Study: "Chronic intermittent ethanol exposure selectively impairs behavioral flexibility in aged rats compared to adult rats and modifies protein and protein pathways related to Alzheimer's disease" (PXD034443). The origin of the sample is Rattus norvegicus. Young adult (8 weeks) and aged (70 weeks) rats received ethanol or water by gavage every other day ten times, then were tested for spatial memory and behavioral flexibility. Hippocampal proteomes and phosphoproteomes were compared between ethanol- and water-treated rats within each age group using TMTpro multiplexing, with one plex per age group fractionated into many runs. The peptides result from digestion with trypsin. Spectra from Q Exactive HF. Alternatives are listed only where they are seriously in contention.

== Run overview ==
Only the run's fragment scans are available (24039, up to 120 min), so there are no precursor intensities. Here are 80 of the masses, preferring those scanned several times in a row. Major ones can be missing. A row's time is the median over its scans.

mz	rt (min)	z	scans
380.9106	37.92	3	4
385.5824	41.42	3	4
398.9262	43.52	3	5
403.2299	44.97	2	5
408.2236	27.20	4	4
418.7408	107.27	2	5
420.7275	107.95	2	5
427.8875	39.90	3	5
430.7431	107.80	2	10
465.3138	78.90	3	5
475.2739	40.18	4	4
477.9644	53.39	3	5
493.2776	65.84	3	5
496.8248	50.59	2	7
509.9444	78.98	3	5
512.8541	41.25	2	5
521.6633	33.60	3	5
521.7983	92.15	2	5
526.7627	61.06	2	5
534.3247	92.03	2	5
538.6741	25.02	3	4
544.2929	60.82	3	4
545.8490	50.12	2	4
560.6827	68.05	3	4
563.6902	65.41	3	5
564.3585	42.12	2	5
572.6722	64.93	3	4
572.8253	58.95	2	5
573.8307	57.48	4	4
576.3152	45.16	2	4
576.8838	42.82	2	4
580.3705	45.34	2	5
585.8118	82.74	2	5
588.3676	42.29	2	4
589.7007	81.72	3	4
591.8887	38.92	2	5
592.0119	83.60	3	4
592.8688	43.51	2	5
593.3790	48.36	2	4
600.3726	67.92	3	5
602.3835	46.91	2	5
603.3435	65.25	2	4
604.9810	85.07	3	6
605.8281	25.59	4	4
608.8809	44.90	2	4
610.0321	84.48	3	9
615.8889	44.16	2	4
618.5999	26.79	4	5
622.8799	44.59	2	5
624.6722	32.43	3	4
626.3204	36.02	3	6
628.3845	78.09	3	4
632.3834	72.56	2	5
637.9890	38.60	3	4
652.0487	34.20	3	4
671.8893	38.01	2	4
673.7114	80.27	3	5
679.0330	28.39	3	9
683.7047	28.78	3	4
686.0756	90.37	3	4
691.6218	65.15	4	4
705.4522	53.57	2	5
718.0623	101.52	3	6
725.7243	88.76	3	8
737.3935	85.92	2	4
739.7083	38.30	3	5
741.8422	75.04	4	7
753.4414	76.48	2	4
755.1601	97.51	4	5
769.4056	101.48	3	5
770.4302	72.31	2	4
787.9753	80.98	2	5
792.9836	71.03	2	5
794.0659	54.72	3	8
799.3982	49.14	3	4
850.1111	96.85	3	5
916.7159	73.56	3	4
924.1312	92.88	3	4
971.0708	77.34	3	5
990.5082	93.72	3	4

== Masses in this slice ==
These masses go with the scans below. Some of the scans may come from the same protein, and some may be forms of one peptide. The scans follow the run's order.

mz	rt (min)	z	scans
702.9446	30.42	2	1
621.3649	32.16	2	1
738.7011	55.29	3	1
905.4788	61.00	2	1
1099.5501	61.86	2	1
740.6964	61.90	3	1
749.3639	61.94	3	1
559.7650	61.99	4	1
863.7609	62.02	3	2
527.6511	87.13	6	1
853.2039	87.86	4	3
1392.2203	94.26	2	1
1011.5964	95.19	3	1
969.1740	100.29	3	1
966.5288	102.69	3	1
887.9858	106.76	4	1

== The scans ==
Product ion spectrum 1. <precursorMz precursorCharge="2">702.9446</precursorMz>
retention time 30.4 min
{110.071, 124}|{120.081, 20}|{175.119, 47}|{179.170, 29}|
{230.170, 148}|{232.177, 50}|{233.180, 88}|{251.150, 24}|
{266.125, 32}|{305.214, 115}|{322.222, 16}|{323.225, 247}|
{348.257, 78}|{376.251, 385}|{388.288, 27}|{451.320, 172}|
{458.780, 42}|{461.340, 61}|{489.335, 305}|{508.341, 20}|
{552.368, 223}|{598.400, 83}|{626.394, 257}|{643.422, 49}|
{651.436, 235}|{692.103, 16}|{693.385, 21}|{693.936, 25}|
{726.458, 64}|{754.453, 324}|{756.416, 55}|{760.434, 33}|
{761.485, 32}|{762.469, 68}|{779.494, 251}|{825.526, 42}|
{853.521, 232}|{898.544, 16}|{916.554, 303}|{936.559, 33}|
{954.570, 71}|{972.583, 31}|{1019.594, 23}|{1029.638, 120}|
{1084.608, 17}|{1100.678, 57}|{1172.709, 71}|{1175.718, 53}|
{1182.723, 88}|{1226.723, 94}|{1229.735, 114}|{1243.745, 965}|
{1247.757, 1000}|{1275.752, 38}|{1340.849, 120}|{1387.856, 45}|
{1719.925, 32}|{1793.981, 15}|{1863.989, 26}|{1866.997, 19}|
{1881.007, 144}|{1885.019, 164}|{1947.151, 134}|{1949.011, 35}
Peak assignments: 451.320 y1 +K(+304.21), 552.368 y2 +T, 916.554 y5 +NLH, 458.780 y5 2+, 1029.638 y6 +L, 376.251 b1 +(+304.21)-A, 489.335 b2 +L, 853.521 b5 +NLH, 954.570 b6 +T, 898.544 y5-H2O, 936.559 b6-H2O, 348.257 a1, 461.340 a2, 825.526 a5, 693.936 precursor-H2O 2+, 110.071 imm H, 305.214 cleaved tag
ID: (+304.21)-ALNLHTK(+304.21), 0.70

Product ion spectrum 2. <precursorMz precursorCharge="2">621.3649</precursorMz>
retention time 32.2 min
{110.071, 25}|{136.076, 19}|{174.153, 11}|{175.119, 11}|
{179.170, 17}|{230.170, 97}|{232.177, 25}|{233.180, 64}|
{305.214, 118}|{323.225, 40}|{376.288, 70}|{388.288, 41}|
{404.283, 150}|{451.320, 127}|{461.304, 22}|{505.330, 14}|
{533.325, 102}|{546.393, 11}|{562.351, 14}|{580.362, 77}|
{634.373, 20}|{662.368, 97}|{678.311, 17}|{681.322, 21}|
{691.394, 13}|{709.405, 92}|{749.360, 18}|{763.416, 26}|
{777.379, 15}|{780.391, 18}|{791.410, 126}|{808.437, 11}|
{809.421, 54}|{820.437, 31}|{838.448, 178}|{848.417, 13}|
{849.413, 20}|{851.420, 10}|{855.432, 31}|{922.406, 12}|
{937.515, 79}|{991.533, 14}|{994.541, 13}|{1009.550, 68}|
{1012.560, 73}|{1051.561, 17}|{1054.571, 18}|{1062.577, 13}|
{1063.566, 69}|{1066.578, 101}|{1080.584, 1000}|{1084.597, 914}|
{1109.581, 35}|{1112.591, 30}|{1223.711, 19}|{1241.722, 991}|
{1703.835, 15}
Peak assignments: none made
ID: unidentified

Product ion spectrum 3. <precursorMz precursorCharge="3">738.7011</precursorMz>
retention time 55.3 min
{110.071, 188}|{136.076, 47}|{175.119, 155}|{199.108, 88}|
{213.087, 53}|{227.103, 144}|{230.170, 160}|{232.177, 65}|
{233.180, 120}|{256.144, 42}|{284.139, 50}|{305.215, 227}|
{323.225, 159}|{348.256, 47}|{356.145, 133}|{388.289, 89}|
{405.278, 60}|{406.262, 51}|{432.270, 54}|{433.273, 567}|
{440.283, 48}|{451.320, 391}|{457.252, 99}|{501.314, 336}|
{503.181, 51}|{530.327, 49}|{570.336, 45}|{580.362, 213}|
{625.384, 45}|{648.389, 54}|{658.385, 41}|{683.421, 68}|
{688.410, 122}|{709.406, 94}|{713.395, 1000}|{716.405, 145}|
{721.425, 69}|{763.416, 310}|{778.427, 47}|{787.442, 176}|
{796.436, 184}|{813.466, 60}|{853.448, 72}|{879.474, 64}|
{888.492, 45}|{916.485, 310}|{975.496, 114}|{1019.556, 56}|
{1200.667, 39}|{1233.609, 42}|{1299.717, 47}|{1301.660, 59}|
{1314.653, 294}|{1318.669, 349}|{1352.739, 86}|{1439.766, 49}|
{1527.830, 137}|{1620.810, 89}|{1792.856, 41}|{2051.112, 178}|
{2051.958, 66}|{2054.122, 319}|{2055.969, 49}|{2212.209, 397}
Peak assignments: 451.320 y1 +K(+304.21), 580.362 y2 +E, 709.406 y3 +E, 796.436 y4 +S, 433.273 b1 +(+304.21)-Q, 530.327 b2 +P, 716.405 b3 +W, 787.442 b4 +A, 916.485 b5 +E, 778.427 y4-H2O, 879.474 y5-CH4SO, 405.278 a1, 688.410 a3, 888.492 a5, 356.145 internal EPE, 503.181 internal PEEM(+15.99), 305.215 cleaved tag
ID: (+304.21)-QPWAEPEEM(+15.99)SEEK(+304.21), 0.99

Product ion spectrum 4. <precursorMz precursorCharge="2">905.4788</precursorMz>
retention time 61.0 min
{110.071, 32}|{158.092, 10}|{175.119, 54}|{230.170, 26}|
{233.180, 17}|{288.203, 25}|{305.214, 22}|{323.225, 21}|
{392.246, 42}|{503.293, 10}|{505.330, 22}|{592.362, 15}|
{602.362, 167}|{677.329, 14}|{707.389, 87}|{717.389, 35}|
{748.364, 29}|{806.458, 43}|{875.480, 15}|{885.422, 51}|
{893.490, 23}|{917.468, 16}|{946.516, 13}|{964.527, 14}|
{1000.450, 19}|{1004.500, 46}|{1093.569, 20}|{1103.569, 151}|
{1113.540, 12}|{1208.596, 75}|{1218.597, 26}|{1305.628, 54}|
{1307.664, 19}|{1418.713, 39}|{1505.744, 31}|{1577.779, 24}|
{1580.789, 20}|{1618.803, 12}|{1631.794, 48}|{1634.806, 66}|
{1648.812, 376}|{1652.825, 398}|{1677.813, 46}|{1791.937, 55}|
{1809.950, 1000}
Peak assignments: 175.119 y1 +R, 288.203 y2 +L, 503.293 y4 +QS, 602.362 y5 +V, 717.389 y6 +D, 917.468 y8 +AE, 1004.500 y9 +S, 1103.569 y10 +V, 1218.597 y11 +D, 1305.628 y12 +S, 1418.713 y13 +L, 392.246 b1 +(+304.21)-S, 505.330 b2 +L, 592.362 b3 +S, 707.389 b4 +D, 806.458 b5 +V, 893.490 b6 +S, 964.527 b7 +A, 1093.569 b8 +E, 1208.596 b9 +D, 1307.664 b10 +V, 158.092 y1-NH3, 875.480 b6-H2O, 946.516 b7-H2O, 1618.803 b13-NH3, 1809.950 precursor, 305.214 cleaved tag
ID: (+304.21)-SLSDVSAEDVQSLR, 0.99

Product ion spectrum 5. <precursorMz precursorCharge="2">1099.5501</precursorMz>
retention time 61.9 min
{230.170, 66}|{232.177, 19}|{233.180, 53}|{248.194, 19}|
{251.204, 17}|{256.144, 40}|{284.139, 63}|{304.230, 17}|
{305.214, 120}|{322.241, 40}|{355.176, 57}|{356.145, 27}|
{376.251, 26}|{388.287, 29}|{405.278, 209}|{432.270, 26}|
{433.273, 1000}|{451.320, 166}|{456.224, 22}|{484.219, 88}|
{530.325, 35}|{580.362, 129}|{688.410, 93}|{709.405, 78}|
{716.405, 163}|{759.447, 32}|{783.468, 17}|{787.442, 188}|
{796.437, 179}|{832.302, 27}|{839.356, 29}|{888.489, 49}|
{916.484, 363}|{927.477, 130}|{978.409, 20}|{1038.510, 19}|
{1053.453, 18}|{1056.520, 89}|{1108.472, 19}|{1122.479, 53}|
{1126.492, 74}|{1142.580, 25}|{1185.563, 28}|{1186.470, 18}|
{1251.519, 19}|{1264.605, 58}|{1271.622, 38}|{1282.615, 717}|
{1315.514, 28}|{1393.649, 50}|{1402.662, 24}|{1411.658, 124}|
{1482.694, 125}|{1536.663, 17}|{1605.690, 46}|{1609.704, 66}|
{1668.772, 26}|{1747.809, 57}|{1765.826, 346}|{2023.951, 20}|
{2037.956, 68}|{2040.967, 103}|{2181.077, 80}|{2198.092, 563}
Compared with scan 3, the neutral mass is about 16.00 Da lighter. Recurring here: that scan's b2, b3, b4, b5, y1, y2, y3 and y4.
Peak assignments: 451.320 y1 +K(+304.21), 580.362 y2 +E, 709.405 y3 +E, 796.437 y4 +S, 927.477 y5 +M, 1056.520 y6 +E, 1185.563 y7 +E, 1282.615 y8 +P, 1411.658 y9 +E, 1482.694 y10 +A, 1668.772 y11 +W, 1765.826 y12 +P, 433.273 b1 +(+304.21)-Q, 530.325 b2 +P, 716.405 b3 +W, 787.442 b4 +A, 916.484 b5 +E, 1142.580 b7 +PE, 1271.622 b8 +E, 1402.662 b9 +M, 1038.510 y6-H2O, 1264.605 y8-H2O, 1393.649 y9-H2O, 405.278 a1, 688.410 a3, 759.447 a4, 888.489 a5, 2198.092 precursor, 256.144 internal PW-CO, 284.139 internal PW, 355.176 internal PWA, 356.145 internal EPE, 484.219 internal PWAE, 305.214 cleaved tag
ID: (+304.21)-QPWAEPEEMSEEK(+304.21), 0.99

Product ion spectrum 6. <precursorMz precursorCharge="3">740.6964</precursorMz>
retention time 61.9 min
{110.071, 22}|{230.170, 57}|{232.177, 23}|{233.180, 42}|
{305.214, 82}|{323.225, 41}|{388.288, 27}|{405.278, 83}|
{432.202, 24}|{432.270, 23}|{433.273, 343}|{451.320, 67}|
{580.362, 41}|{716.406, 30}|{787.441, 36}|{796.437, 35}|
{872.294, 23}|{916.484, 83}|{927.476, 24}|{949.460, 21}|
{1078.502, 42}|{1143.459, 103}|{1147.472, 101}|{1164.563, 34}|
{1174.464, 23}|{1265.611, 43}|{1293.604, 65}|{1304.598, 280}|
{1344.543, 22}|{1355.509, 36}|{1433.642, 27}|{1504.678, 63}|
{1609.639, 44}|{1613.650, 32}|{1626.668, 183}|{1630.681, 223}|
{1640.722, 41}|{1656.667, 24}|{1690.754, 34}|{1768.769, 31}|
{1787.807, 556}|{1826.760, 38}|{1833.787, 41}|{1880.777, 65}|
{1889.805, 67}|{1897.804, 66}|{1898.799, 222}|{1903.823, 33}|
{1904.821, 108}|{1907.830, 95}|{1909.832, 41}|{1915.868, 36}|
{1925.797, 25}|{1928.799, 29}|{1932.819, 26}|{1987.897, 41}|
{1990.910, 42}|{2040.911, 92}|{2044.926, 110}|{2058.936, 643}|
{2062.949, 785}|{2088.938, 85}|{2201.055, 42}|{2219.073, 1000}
Peak assignments: none made
ID: unknown

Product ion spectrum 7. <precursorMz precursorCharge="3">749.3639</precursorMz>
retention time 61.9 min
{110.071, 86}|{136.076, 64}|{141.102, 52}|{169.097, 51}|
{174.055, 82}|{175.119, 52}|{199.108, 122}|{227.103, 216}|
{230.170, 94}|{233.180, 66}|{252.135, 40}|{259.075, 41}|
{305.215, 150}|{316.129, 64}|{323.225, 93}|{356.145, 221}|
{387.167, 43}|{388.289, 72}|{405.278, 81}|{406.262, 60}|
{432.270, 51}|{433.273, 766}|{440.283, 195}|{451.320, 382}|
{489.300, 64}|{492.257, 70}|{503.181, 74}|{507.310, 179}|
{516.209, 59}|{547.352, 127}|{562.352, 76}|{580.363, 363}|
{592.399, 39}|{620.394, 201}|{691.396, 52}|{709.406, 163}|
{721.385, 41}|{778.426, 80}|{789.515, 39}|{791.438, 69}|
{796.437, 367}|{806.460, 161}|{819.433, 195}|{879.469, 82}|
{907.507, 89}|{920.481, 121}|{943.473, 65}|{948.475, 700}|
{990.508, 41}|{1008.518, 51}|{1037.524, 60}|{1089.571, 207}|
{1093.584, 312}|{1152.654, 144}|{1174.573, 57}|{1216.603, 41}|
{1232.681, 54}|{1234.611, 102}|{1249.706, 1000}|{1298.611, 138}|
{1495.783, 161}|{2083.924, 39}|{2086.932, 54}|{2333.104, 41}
Compared with scan 3, the neutral mass is about 31.99 Da heavier. Recurring here: scan 3's b1, y1, y2, y3 and y4. Shifted by that mass: scan 3's b4 to 819.433, b5 to 948.475.
Peak assignments: 451.320 y1 +K(+304.21), 580.363 y2 +E, 709.406 y3 +E, 796.437 y4 +S, 943.473 y5 +M(+15.99), 1298.611 y8 +PEE, 433.273 b1 +(+304.21)-Q, 819.433 b4 +PW(+31.99)A, 948.475 b5 +E, 1174.573 b7 +PE, 562.352 y2-H2O, 691.396 y3-H2O, 778.426 y4-H2O, 879.469 y5-CH4SO, 1008.518 y6-CH4SO, 1234.611 y8-CH4SO, 405.278 a1, 791.438 a4, 920.481 a5, 356.145 internal EPE, 387.167 internal PW(+31.99)A, 503.181 internal PEEM(+15.99), 516.209 internal PW(+31.99)AE, 305.215 cleaved tag
ID: (+304.21)-QPW(+31.99)AEPEEM(+15.99)SEEK(+304.21), 0.85

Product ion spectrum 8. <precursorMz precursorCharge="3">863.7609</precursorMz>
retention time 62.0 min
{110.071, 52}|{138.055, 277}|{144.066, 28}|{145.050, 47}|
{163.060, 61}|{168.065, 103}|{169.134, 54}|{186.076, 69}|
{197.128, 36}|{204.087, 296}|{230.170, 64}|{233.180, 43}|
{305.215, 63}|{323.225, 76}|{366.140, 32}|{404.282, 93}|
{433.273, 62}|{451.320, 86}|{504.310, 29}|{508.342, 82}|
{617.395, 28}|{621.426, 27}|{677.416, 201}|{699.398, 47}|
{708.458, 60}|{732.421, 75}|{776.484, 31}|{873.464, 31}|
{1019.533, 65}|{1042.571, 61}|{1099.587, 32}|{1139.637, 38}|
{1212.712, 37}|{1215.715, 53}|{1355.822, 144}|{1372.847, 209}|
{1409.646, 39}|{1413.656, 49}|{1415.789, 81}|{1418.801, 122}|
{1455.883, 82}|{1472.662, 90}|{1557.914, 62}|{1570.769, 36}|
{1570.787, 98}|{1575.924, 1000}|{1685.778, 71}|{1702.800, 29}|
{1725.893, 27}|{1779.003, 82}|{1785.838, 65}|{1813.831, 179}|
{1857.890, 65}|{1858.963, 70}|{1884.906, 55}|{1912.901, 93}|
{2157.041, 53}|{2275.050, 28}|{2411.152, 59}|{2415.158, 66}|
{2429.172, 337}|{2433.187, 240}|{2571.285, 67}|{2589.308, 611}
Peak assignments: 451.320 y1 +K(+304.21), 508.342 y2 +G, 621.426 y3 +L, 708.458 y4 +S, 138.055 ox HexNAc fragment, 144.066 ox HexNAc fragment, 168.065 ox HexNAc-2H2O, 186.076 ox HexNAc-H2O, 204.087 ox HexNAc, 366.140 ox HexHexNAc, 1372.847 Y0, 1575.924 Y1, 1779.003 Y2, 305.215 cleaved tag
ID: (+304.21)-FN(+1216.42)VSLGK(+304.21), 0.90

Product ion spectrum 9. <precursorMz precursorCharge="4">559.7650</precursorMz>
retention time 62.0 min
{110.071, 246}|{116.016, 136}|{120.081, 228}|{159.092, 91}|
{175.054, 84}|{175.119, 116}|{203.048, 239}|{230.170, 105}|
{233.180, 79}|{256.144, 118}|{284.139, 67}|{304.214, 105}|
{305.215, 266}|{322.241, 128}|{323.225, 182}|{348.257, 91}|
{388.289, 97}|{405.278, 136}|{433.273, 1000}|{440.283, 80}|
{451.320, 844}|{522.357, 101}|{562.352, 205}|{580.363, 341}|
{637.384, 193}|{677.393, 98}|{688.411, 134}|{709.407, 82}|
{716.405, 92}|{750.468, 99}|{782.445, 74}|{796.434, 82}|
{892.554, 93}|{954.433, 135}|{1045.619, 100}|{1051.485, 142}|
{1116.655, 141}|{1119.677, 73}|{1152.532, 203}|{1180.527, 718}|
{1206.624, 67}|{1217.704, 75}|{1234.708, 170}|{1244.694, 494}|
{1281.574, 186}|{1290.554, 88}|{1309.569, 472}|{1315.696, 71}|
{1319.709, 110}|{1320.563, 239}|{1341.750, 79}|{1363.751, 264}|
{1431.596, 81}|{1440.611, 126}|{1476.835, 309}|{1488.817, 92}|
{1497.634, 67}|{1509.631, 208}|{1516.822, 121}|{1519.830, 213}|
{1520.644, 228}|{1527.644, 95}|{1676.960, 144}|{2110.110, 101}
Against scan 5, this peptide measures about 37.95 Da heavier. Shared peaks include that scan's b1, b3, y1, y2, y3 and y4. Shifted by that mass: scan 5's b5 to 954.433, b7 to 1180.527, b8 to 1309.569, b9 to 1440.611, y10 to 1520.644.
Peak assignments: 451.320 y1 +K(+304.21), 580.363 y2 +E, 709.407 y3 +E, 796.434 y4 +S, 1520.644 y10, 433.273 b1 +(+304.21)-Q, 716.405 b3 +PW, 954.433 b5 +AE(+37.95), 1051.485 b6 +P, 1180.527 b7 +E, 1309.569 b8 +E, 1440.611 b9 +M, 1527.644 b10 +S, 562.352 y2-H2O, 1431.596 y9-H2O, 1509.631 b10-H2O, 405.278 a1, 688.411 a3, 1152.532 a7, 1281.574 a8, 256.144 internal PW-CO, 284.139 internal PW, 159.092 imm W, 305.215 cleaved tag
ID: (+304.21)-QPWAEPEEMSEEK(+304.21), carrying a calcium ion in place of two protons (+37.947 Da) at an undetermined site, 0.90

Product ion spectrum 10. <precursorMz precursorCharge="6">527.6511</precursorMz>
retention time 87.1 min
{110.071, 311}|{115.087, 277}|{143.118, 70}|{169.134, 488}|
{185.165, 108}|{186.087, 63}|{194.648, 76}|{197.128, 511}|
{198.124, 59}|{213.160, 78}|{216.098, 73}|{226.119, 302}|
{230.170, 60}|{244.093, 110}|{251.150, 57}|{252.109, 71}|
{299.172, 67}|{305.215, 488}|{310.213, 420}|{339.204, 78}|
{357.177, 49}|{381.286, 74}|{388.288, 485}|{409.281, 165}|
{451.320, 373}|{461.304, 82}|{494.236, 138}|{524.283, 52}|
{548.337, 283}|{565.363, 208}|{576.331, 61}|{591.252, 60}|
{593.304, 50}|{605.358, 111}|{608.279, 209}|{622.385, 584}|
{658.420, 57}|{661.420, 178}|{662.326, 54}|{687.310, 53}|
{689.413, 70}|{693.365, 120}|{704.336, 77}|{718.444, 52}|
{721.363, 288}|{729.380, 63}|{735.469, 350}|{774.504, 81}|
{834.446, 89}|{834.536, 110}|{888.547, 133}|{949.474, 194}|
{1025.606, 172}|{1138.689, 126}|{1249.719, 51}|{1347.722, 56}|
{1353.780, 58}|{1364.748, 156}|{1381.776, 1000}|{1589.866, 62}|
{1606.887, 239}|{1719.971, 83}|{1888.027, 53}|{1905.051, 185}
Peak assignments: 451.320 y1 +K(+304.21), 565.363 y2 +N, 622.385 y3 +G, 735.469 y4 +L, 834.536 y5 +V, 244.093 b2 +NE, 357.177 b3 +L, 494.236 b4 +H, 608.279 b5 +N, 721.363 b6 +L, 834.446 b7 +L, 949.474 b8 +D, 1381.776 b9 +K(+304.21), 1606.887 b11 +PQ, 1719.971 b12 +L, 1905.051 b14 +QG, 548.337 y2-NH3, 605.358 y3-NH3, 718.444 y4-NH3, 591.252 b5-NH3, 704.336 b6-NH3, 1364.748 b9-NH3, 1589.866 b11-NH3, 1888.027 b14-NH3, 216.098 a2, 693.365 a6, 1353.780 a9, 169.134 internal PV-CO, 185.165 internal VL-CO, 186.087 internal QG, 197.128 internal PV, 198.124 internal PQ-CO, 213.160 internal VL, 226.119 internal PQ, 251.150 internal LH, 252.109 internal HN, 299.172 internal LQG, 310.213 internal IPV, 339.204 internal PQL, 409.281 internal PVLV, 524.283 internal PQLQG, 658.420 internal K(+304.21)PQ, 661.420 internal LDK(+304.21), 774.504 internal LLDK(+304.21), 110.071 imm H, 305.215 cleaved tag
ID: NELHNLLDK(+304.21)PQLQGIPVLVLGNK(+304.21), 0.99

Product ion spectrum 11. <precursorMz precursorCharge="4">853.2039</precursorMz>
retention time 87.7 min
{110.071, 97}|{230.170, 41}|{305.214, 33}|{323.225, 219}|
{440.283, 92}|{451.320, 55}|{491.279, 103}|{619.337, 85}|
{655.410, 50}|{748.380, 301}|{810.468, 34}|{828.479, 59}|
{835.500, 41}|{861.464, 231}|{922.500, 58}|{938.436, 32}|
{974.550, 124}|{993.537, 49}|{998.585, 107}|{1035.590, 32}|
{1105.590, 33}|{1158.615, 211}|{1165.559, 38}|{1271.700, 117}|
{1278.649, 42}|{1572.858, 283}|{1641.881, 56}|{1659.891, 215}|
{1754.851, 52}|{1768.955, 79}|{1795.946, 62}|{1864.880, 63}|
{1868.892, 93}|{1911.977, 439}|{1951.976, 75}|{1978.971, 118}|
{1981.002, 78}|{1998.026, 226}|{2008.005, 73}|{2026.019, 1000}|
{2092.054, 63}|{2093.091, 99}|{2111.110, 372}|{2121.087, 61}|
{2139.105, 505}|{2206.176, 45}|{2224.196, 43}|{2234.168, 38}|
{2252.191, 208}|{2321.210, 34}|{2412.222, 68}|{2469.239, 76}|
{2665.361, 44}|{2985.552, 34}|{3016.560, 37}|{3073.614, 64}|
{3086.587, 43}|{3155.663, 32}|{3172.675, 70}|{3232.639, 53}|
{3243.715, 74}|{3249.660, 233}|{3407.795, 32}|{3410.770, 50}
Peak assignments: none made
ID: unassigned

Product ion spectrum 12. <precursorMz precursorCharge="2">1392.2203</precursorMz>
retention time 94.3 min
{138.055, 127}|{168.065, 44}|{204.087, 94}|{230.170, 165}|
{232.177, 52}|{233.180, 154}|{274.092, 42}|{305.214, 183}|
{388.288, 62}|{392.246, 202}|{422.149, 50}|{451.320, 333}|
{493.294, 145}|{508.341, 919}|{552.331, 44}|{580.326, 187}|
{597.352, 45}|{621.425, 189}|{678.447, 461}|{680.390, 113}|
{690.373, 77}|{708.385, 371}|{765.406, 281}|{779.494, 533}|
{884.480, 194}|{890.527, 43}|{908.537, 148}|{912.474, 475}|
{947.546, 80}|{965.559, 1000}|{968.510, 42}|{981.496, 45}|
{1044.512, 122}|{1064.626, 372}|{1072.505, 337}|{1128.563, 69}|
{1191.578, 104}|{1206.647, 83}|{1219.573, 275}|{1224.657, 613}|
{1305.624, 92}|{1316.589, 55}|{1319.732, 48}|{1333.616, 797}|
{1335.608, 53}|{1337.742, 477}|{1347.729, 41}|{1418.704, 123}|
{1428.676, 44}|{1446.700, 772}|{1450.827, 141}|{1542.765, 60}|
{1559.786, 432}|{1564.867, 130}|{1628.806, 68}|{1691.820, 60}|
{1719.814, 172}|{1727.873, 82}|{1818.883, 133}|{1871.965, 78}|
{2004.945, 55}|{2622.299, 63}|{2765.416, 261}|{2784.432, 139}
Peak assignments: 451.320 y1 +K(+304.21), 508.341 y2 +G, 621.425 y3 +I, 678.447 y4 +G, 779.494 y5 +T, 908.537 y6 +E, 965.559 y7 +G, 1064.626 y8 +V, 1224.657 y9 +C(+57.02), 1337.742 y10 +L, 1450.827 y11 +I, 1564.867 y12 +N, 1871.965 y14 +C(+57.02)F, 392.246 b1 +(+304.21)-S, 493.294 b2 +T, 580.326 b3 +S, 708.385 b4 +Q, 765.406 b5 +G, 912.474 b6 +F, 1072.505 b7 +C(+57.02), 1219.573 b8 +F, 1333.616 b9 +N, 1446.700 b10 +I, 1559.786 b11 +L, 1719.814 b12 +C(+57.02), 1818.883 b13 +V, 2004.945 b15 +GE, 890.527 y6-H2O, 947.546 y7-H2O, 1206.647 y9-H2O, 1319.732 y10-H2O, 690.373 b4-H2O, 1316.589 b9-NH3, 1542.765 b11-NH3, 552.331 a3, 680.390 a4, 884.480 a6, 1044.512 a7, 1191.578 a8, 1305.624 a9, 1418.704 a10, 1691.820 a12, 422.149 internal C(+57.02)FN, 305.214 cleaved tag
ID: (+304.21)-STSQGFC(+57.02)FNILC(+57.02)VGETGIGK(+304.21), 0.99

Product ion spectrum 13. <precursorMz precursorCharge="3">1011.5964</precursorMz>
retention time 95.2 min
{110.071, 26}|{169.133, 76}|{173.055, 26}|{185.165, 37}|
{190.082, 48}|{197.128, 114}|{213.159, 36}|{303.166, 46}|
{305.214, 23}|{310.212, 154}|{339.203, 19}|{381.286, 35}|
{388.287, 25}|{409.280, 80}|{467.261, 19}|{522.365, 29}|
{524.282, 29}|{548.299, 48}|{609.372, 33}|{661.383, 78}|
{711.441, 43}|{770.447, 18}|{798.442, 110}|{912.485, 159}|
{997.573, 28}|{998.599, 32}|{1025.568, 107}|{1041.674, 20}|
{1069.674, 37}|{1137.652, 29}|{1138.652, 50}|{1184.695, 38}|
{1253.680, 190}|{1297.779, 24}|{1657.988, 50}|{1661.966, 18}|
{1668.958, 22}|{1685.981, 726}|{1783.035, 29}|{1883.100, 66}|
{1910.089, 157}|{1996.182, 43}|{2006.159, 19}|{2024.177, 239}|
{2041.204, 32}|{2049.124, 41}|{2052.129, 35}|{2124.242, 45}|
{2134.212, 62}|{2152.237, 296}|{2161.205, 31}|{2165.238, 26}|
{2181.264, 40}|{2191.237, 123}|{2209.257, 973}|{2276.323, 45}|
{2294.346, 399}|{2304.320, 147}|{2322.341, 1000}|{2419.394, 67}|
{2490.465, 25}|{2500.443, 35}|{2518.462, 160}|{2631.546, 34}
Peak assignments: 190.082 y2 +GN, 303.166 y3 +L, 711.441 y7, 548.299 b2 +(+304.21)-NE, 661.383 b3 +L, 798.442 b4 +H, 912.485 b5 +N, 1025.568 b6 +L, 1138.652 b7 +L, 1253.680 b8 +D, 1685.981 b9 +K(+304.21), 1783.035 b10 +P, 2024.177 b12 +QL, 2152.237 b13 +Q, 2209.257 b14 +G, 2322.341 b15 +I, 2419.394 b16 +P, 2518.462 b17 +V, 2631.546 b18 +L, 173.055 y2-NH3, 1668.958 b9-NH3, 2006.159 b12-H2O, 2134.212 b13-H2O, 2191.237 b14-H2O, 2304.320 b15-H2O, 2500.443 b17-H2O, 770.447 a4, 997.573 a6, 1657.988 a9, 1996.182 a12, 2124.242 a13, 2181.264 a14, 2294.346 a15, 2490.465 a17, 169.133 internal PV-CO, 185.165 internal VL-CO, 197.128 internal PV, 213.159 internal VL, 310.212 internal IPV, 339.203 internal PQL, 409.280 internal PVLV, 467.261 internal PQLQ, 522.365 internal PVLVL, 524.282 internal PQLQG, 110.071 imm H, 305.214 cleaved tag
ID: (+304.21)-NELHNLLDK(+304.21)PQLQGIPVLVLGN, 0.99

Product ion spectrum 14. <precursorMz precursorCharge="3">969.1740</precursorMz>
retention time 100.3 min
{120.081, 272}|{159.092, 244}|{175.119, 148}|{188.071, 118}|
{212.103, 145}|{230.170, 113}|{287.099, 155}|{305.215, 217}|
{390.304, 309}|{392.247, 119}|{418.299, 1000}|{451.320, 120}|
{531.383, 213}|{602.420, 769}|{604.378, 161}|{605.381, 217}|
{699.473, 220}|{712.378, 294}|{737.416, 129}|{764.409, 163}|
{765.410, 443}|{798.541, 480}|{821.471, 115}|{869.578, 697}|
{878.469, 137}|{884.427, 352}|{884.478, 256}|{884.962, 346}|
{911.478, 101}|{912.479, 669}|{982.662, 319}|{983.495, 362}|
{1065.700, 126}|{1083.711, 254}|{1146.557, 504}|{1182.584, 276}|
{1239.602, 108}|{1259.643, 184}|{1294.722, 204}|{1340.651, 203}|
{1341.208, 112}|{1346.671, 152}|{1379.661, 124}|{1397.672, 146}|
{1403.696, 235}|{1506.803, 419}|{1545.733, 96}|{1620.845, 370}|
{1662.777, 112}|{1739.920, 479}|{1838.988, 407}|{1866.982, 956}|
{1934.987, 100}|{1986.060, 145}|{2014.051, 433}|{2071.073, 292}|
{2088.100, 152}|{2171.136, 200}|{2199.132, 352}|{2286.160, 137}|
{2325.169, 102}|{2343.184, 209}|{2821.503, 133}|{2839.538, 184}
Peak assignments: 175.119 y1 +R, 712.378 y5, 884.427 y7 +GD, 983.495 y8 +V, 1146.557 y9 +Y, 1259.643 y10 +L, 1346.671 y11 +S, 1403.696 y12 +G, 1662.777 y15 +GSD, 418.299 b1 +(+304.21)-L, 531.383 b2 +L, 602.420 b3 +A, 699.473 b4 +P, 798.541 b5 +V, 869.578 b6 +A, 982.662 b7 +L, 1083.711 b8 +T, 1065.700 b8-H2O, 390.304 a1, 120.081 imm F, 305.215 cleaved tag
ID: (+304.21)-LLAPVALTC(+57.02)GSDGSLYVGDFNYIR, 0.99

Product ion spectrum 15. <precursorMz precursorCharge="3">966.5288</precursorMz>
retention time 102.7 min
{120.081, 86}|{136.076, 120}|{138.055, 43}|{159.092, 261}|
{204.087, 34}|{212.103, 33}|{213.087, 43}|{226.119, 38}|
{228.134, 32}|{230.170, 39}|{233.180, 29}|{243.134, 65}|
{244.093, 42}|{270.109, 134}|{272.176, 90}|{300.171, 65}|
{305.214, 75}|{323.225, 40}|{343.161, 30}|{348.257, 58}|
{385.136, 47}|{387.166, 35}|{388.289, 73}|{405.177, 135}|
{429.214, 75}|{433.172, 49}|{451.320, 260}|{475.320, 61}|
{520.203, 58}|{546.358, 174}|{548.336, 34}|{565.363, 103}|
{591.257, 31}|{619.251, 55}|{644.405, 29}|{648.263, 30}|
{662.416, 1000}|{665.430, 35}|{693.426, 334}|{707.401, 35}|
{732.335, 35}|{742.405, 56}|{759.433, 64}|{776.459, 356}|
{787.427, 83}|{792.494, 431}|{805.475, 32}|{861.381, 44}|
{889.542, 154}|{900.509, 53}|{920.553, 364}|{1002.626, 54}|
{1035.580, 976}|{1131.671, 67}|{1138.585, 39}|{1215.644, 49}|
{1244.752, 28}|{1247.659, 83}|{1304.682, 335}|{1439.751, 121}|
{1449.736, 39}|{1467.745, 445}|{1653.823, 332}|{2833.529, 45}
Peak assignments: 451.320 y1 +K(+304.21), 565.363 y2 +N, 662.416 y3 +P, 776.459 y4 +N, 889.542 y5 +L, 1002.626 y6 +I, 1131.671 y7 +E, 1244.752 y8 +I, 475.320 b2 +(+304.21)-GL, 546.358 b3 +A, 693.426 b4 +F, 792.494 b5 +V, 920.553 b6 +Q, 1035.580 b7 +D, 1247.659 b9 +PD, 1304.682 b10 +G, 1467.745 b11 +Y, 1653.823 b12 +W, 548.336 y2-NH3, 644.405 y3-H2O, 759.433 y4-NH3, 707.401 y9-NH3 2+, 1449.736 b11-H2O, 665.430 a4, 1439.751 a11, 212.103 internal NP, 213.087 internal DP, 228.134 internal VQ, 243.134 internal IE, 244.093 internal QD, 270.109 internal PDG, 272.176 internal WI-CO, 300.171 internal WI, 343.161 internal VQD, 385.136 internal DPDG, 429.214 internal WIE, 433.172 internal PDGY, 619.251 internal PDGYW, 732.335 internal PDGYWI, 120.081 imm F, 136.076 imm Y, 159.092 imm W, 305.214 cleaved tag
ID: (+304.21)-GLAFVQDPDGYWIEILNPNK(+304.21), 0.99

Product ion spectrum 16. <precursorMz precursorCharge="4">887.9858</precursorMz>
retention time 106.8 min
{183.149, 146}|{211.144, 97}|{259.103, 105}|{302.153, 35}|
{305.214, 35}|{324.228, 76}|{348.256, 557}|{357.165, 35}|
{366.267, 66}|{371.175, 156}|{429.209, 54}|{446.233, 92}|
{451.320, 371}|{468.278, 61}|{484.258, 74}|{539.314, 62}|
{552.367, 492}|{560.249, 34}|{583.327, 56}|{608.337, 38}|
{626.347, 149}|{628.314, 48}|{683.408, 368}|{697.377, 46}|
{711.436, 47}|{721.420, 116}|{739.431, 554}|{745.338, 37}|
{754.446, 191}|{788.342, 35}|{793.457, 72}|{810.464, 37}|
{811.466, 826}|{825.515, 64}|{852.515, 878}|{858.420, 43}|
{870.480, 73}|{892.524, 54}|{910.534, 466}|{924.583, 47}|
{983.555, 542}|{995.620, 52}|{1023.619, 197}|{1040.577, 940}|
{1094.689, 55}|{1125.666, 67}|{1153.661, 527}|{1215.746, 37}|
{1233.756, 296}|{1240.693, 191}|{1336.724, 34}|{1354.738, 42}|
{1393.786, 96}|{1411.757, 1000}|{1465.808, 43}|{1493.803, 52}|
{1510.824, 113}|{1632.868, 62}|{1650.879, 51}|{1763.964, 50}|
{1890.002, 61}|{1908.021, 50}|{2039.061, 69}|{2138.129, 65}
Peak assignments: 451.320 y1 +K(+304.21), 552.367 y2 +T, 683.408 y3 +M, 754.446 y4 +A, 811.466 y5 +G, 910.534 y6 +V, 1023.619 y7 +I, 1233.756 y9 +PI, 1393.786 y10 +C(+57.02), 468.278 b1 +(+304.21)-Y, 539.314 b2 +A, 626.347 b3 +S, 739.431 b4 +I, 852.515 b5 +L, 983.555 b6 +M, 1040.577 b7 +G, 1153.661 b8 +I, 1240.693 b9 +S, 1354.738 b10 +N, 1411.757 b11 +G, 1510.824 b12 +V, 793.457 y5-H2O, 892.524 y6-H2O, 1215.746 y9-H2O, 608.337 b3-H2O, 721.420 b4-H2O, 1336.724 b10-H2O, 1493.803 b12-NH3, 1650.879 b14-H2O, 1763.964 b15-H2O, 1908.021 b17-H2O, 2039.061 b18-H2O, 711.436 a4, 1125.666 a8, 183.149 internal PI-CO, 211.144 internal PI, 259.103 internal SNG, 302.153 internal LMG, 324.228 internal PII, 371.175 internal C(+57.02)PI, 484.258 internal C(+57.02)PII, 305.214 cleaved tag
ID: (+304.21)-YASILMGISNGVGTLSGMVC(+57.02)PIIVGAMTK(+304.21), 0.55; else (+304.21)-YASILMGISNGVGTLSGMVC(+57.02)PLIVGAMTK(+304.21), 0.40

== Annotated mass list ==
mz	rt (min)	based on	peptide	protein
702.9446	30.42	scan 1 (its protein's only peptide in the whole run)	(+304.21)-ALNLHTK(+304.21) (uncertain)	Dglucy, if the peptide is right (rests on one peptide)
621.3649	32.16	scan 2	unlabelled	-
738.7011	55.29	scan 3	(+304.21)-QPWAEPEEM(+15.99)SEEK(+304.21)	Slc17a7
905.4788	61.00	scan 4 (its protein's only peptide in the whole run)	(+304.21)-SLSDVSAEDVQSLR	Lmo7 (rests on one peptide)
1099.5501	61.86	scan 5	(+304.21)-QPWAEPEEMSEEK(+304.21)	Slc17a7
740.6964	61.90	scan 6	unlabelled	-
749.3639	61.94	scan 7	(+304.21)-QPW(+31.99)AEPEEM(+15.99)SEEK(+304.21)	Slc17a7
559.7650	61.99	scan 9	(+304.21)-QPWAEPEEMSEEK(+304.21) + a calcium ion in place of two protons (+37.947 Da) (site open)	Slc17a7
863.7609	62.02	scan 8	(+304.21)-FN(+1216.42)VSLGK(+304.21)	Tenm4
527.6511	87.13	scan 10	NELHNLLDK(+304.21)PQLQGIPVLVLGNK(+304.21)	Arl8a
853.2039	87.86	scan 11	unlabelled	-
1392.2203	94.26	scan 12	(+304.21)-STSQGFC(+57.02)FNILC(+57.02)VGETGIGK(+304.21)	Septin11
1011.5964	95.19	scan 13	(+304.21)-NELHNLLDK(+304.21)PQLQGIPVLVLGN	Arl8a
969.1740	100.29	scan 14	(+304.21)-LLAPVALTC(+57.02)GSDGSLYVGDFNYIR	Tenm4
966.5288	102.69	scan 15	(+304.21)-GLAFVQDPDGYWIEILNPNK(+304.21)	Glo1
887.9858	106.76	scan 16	(+304.21)-YASILMGISNGVGTLSGMVC(+57.02)PIIVGAMTK(+304.21) (I or L uncertain)	Slc17a7 (or a close relative)

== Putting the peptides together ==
- Scans 3, 5, 7, 9 and 16: 2 peptides of Vesicular glutamate transporter 1 (Slc17a7, Q62634). These scans cover residues 433-461 and 495-507 of its 560 residues. 1 of the peptides could also come from a close relative.
- Scans 8 and 14: 2 peptides of Teneurin transmembrane protein 4 (Tenm4, A0ABK0LJN5). These scans cover residues 561-567 and 1324-1347 of its 2864 residues.
- Scans 10 and 13: 2 peptides of Similar to ADP-ribosylation factor-like 10B (Predicted) (Arl8a, A6ICE2). These scans cover residues 109-131 of its 186 residues.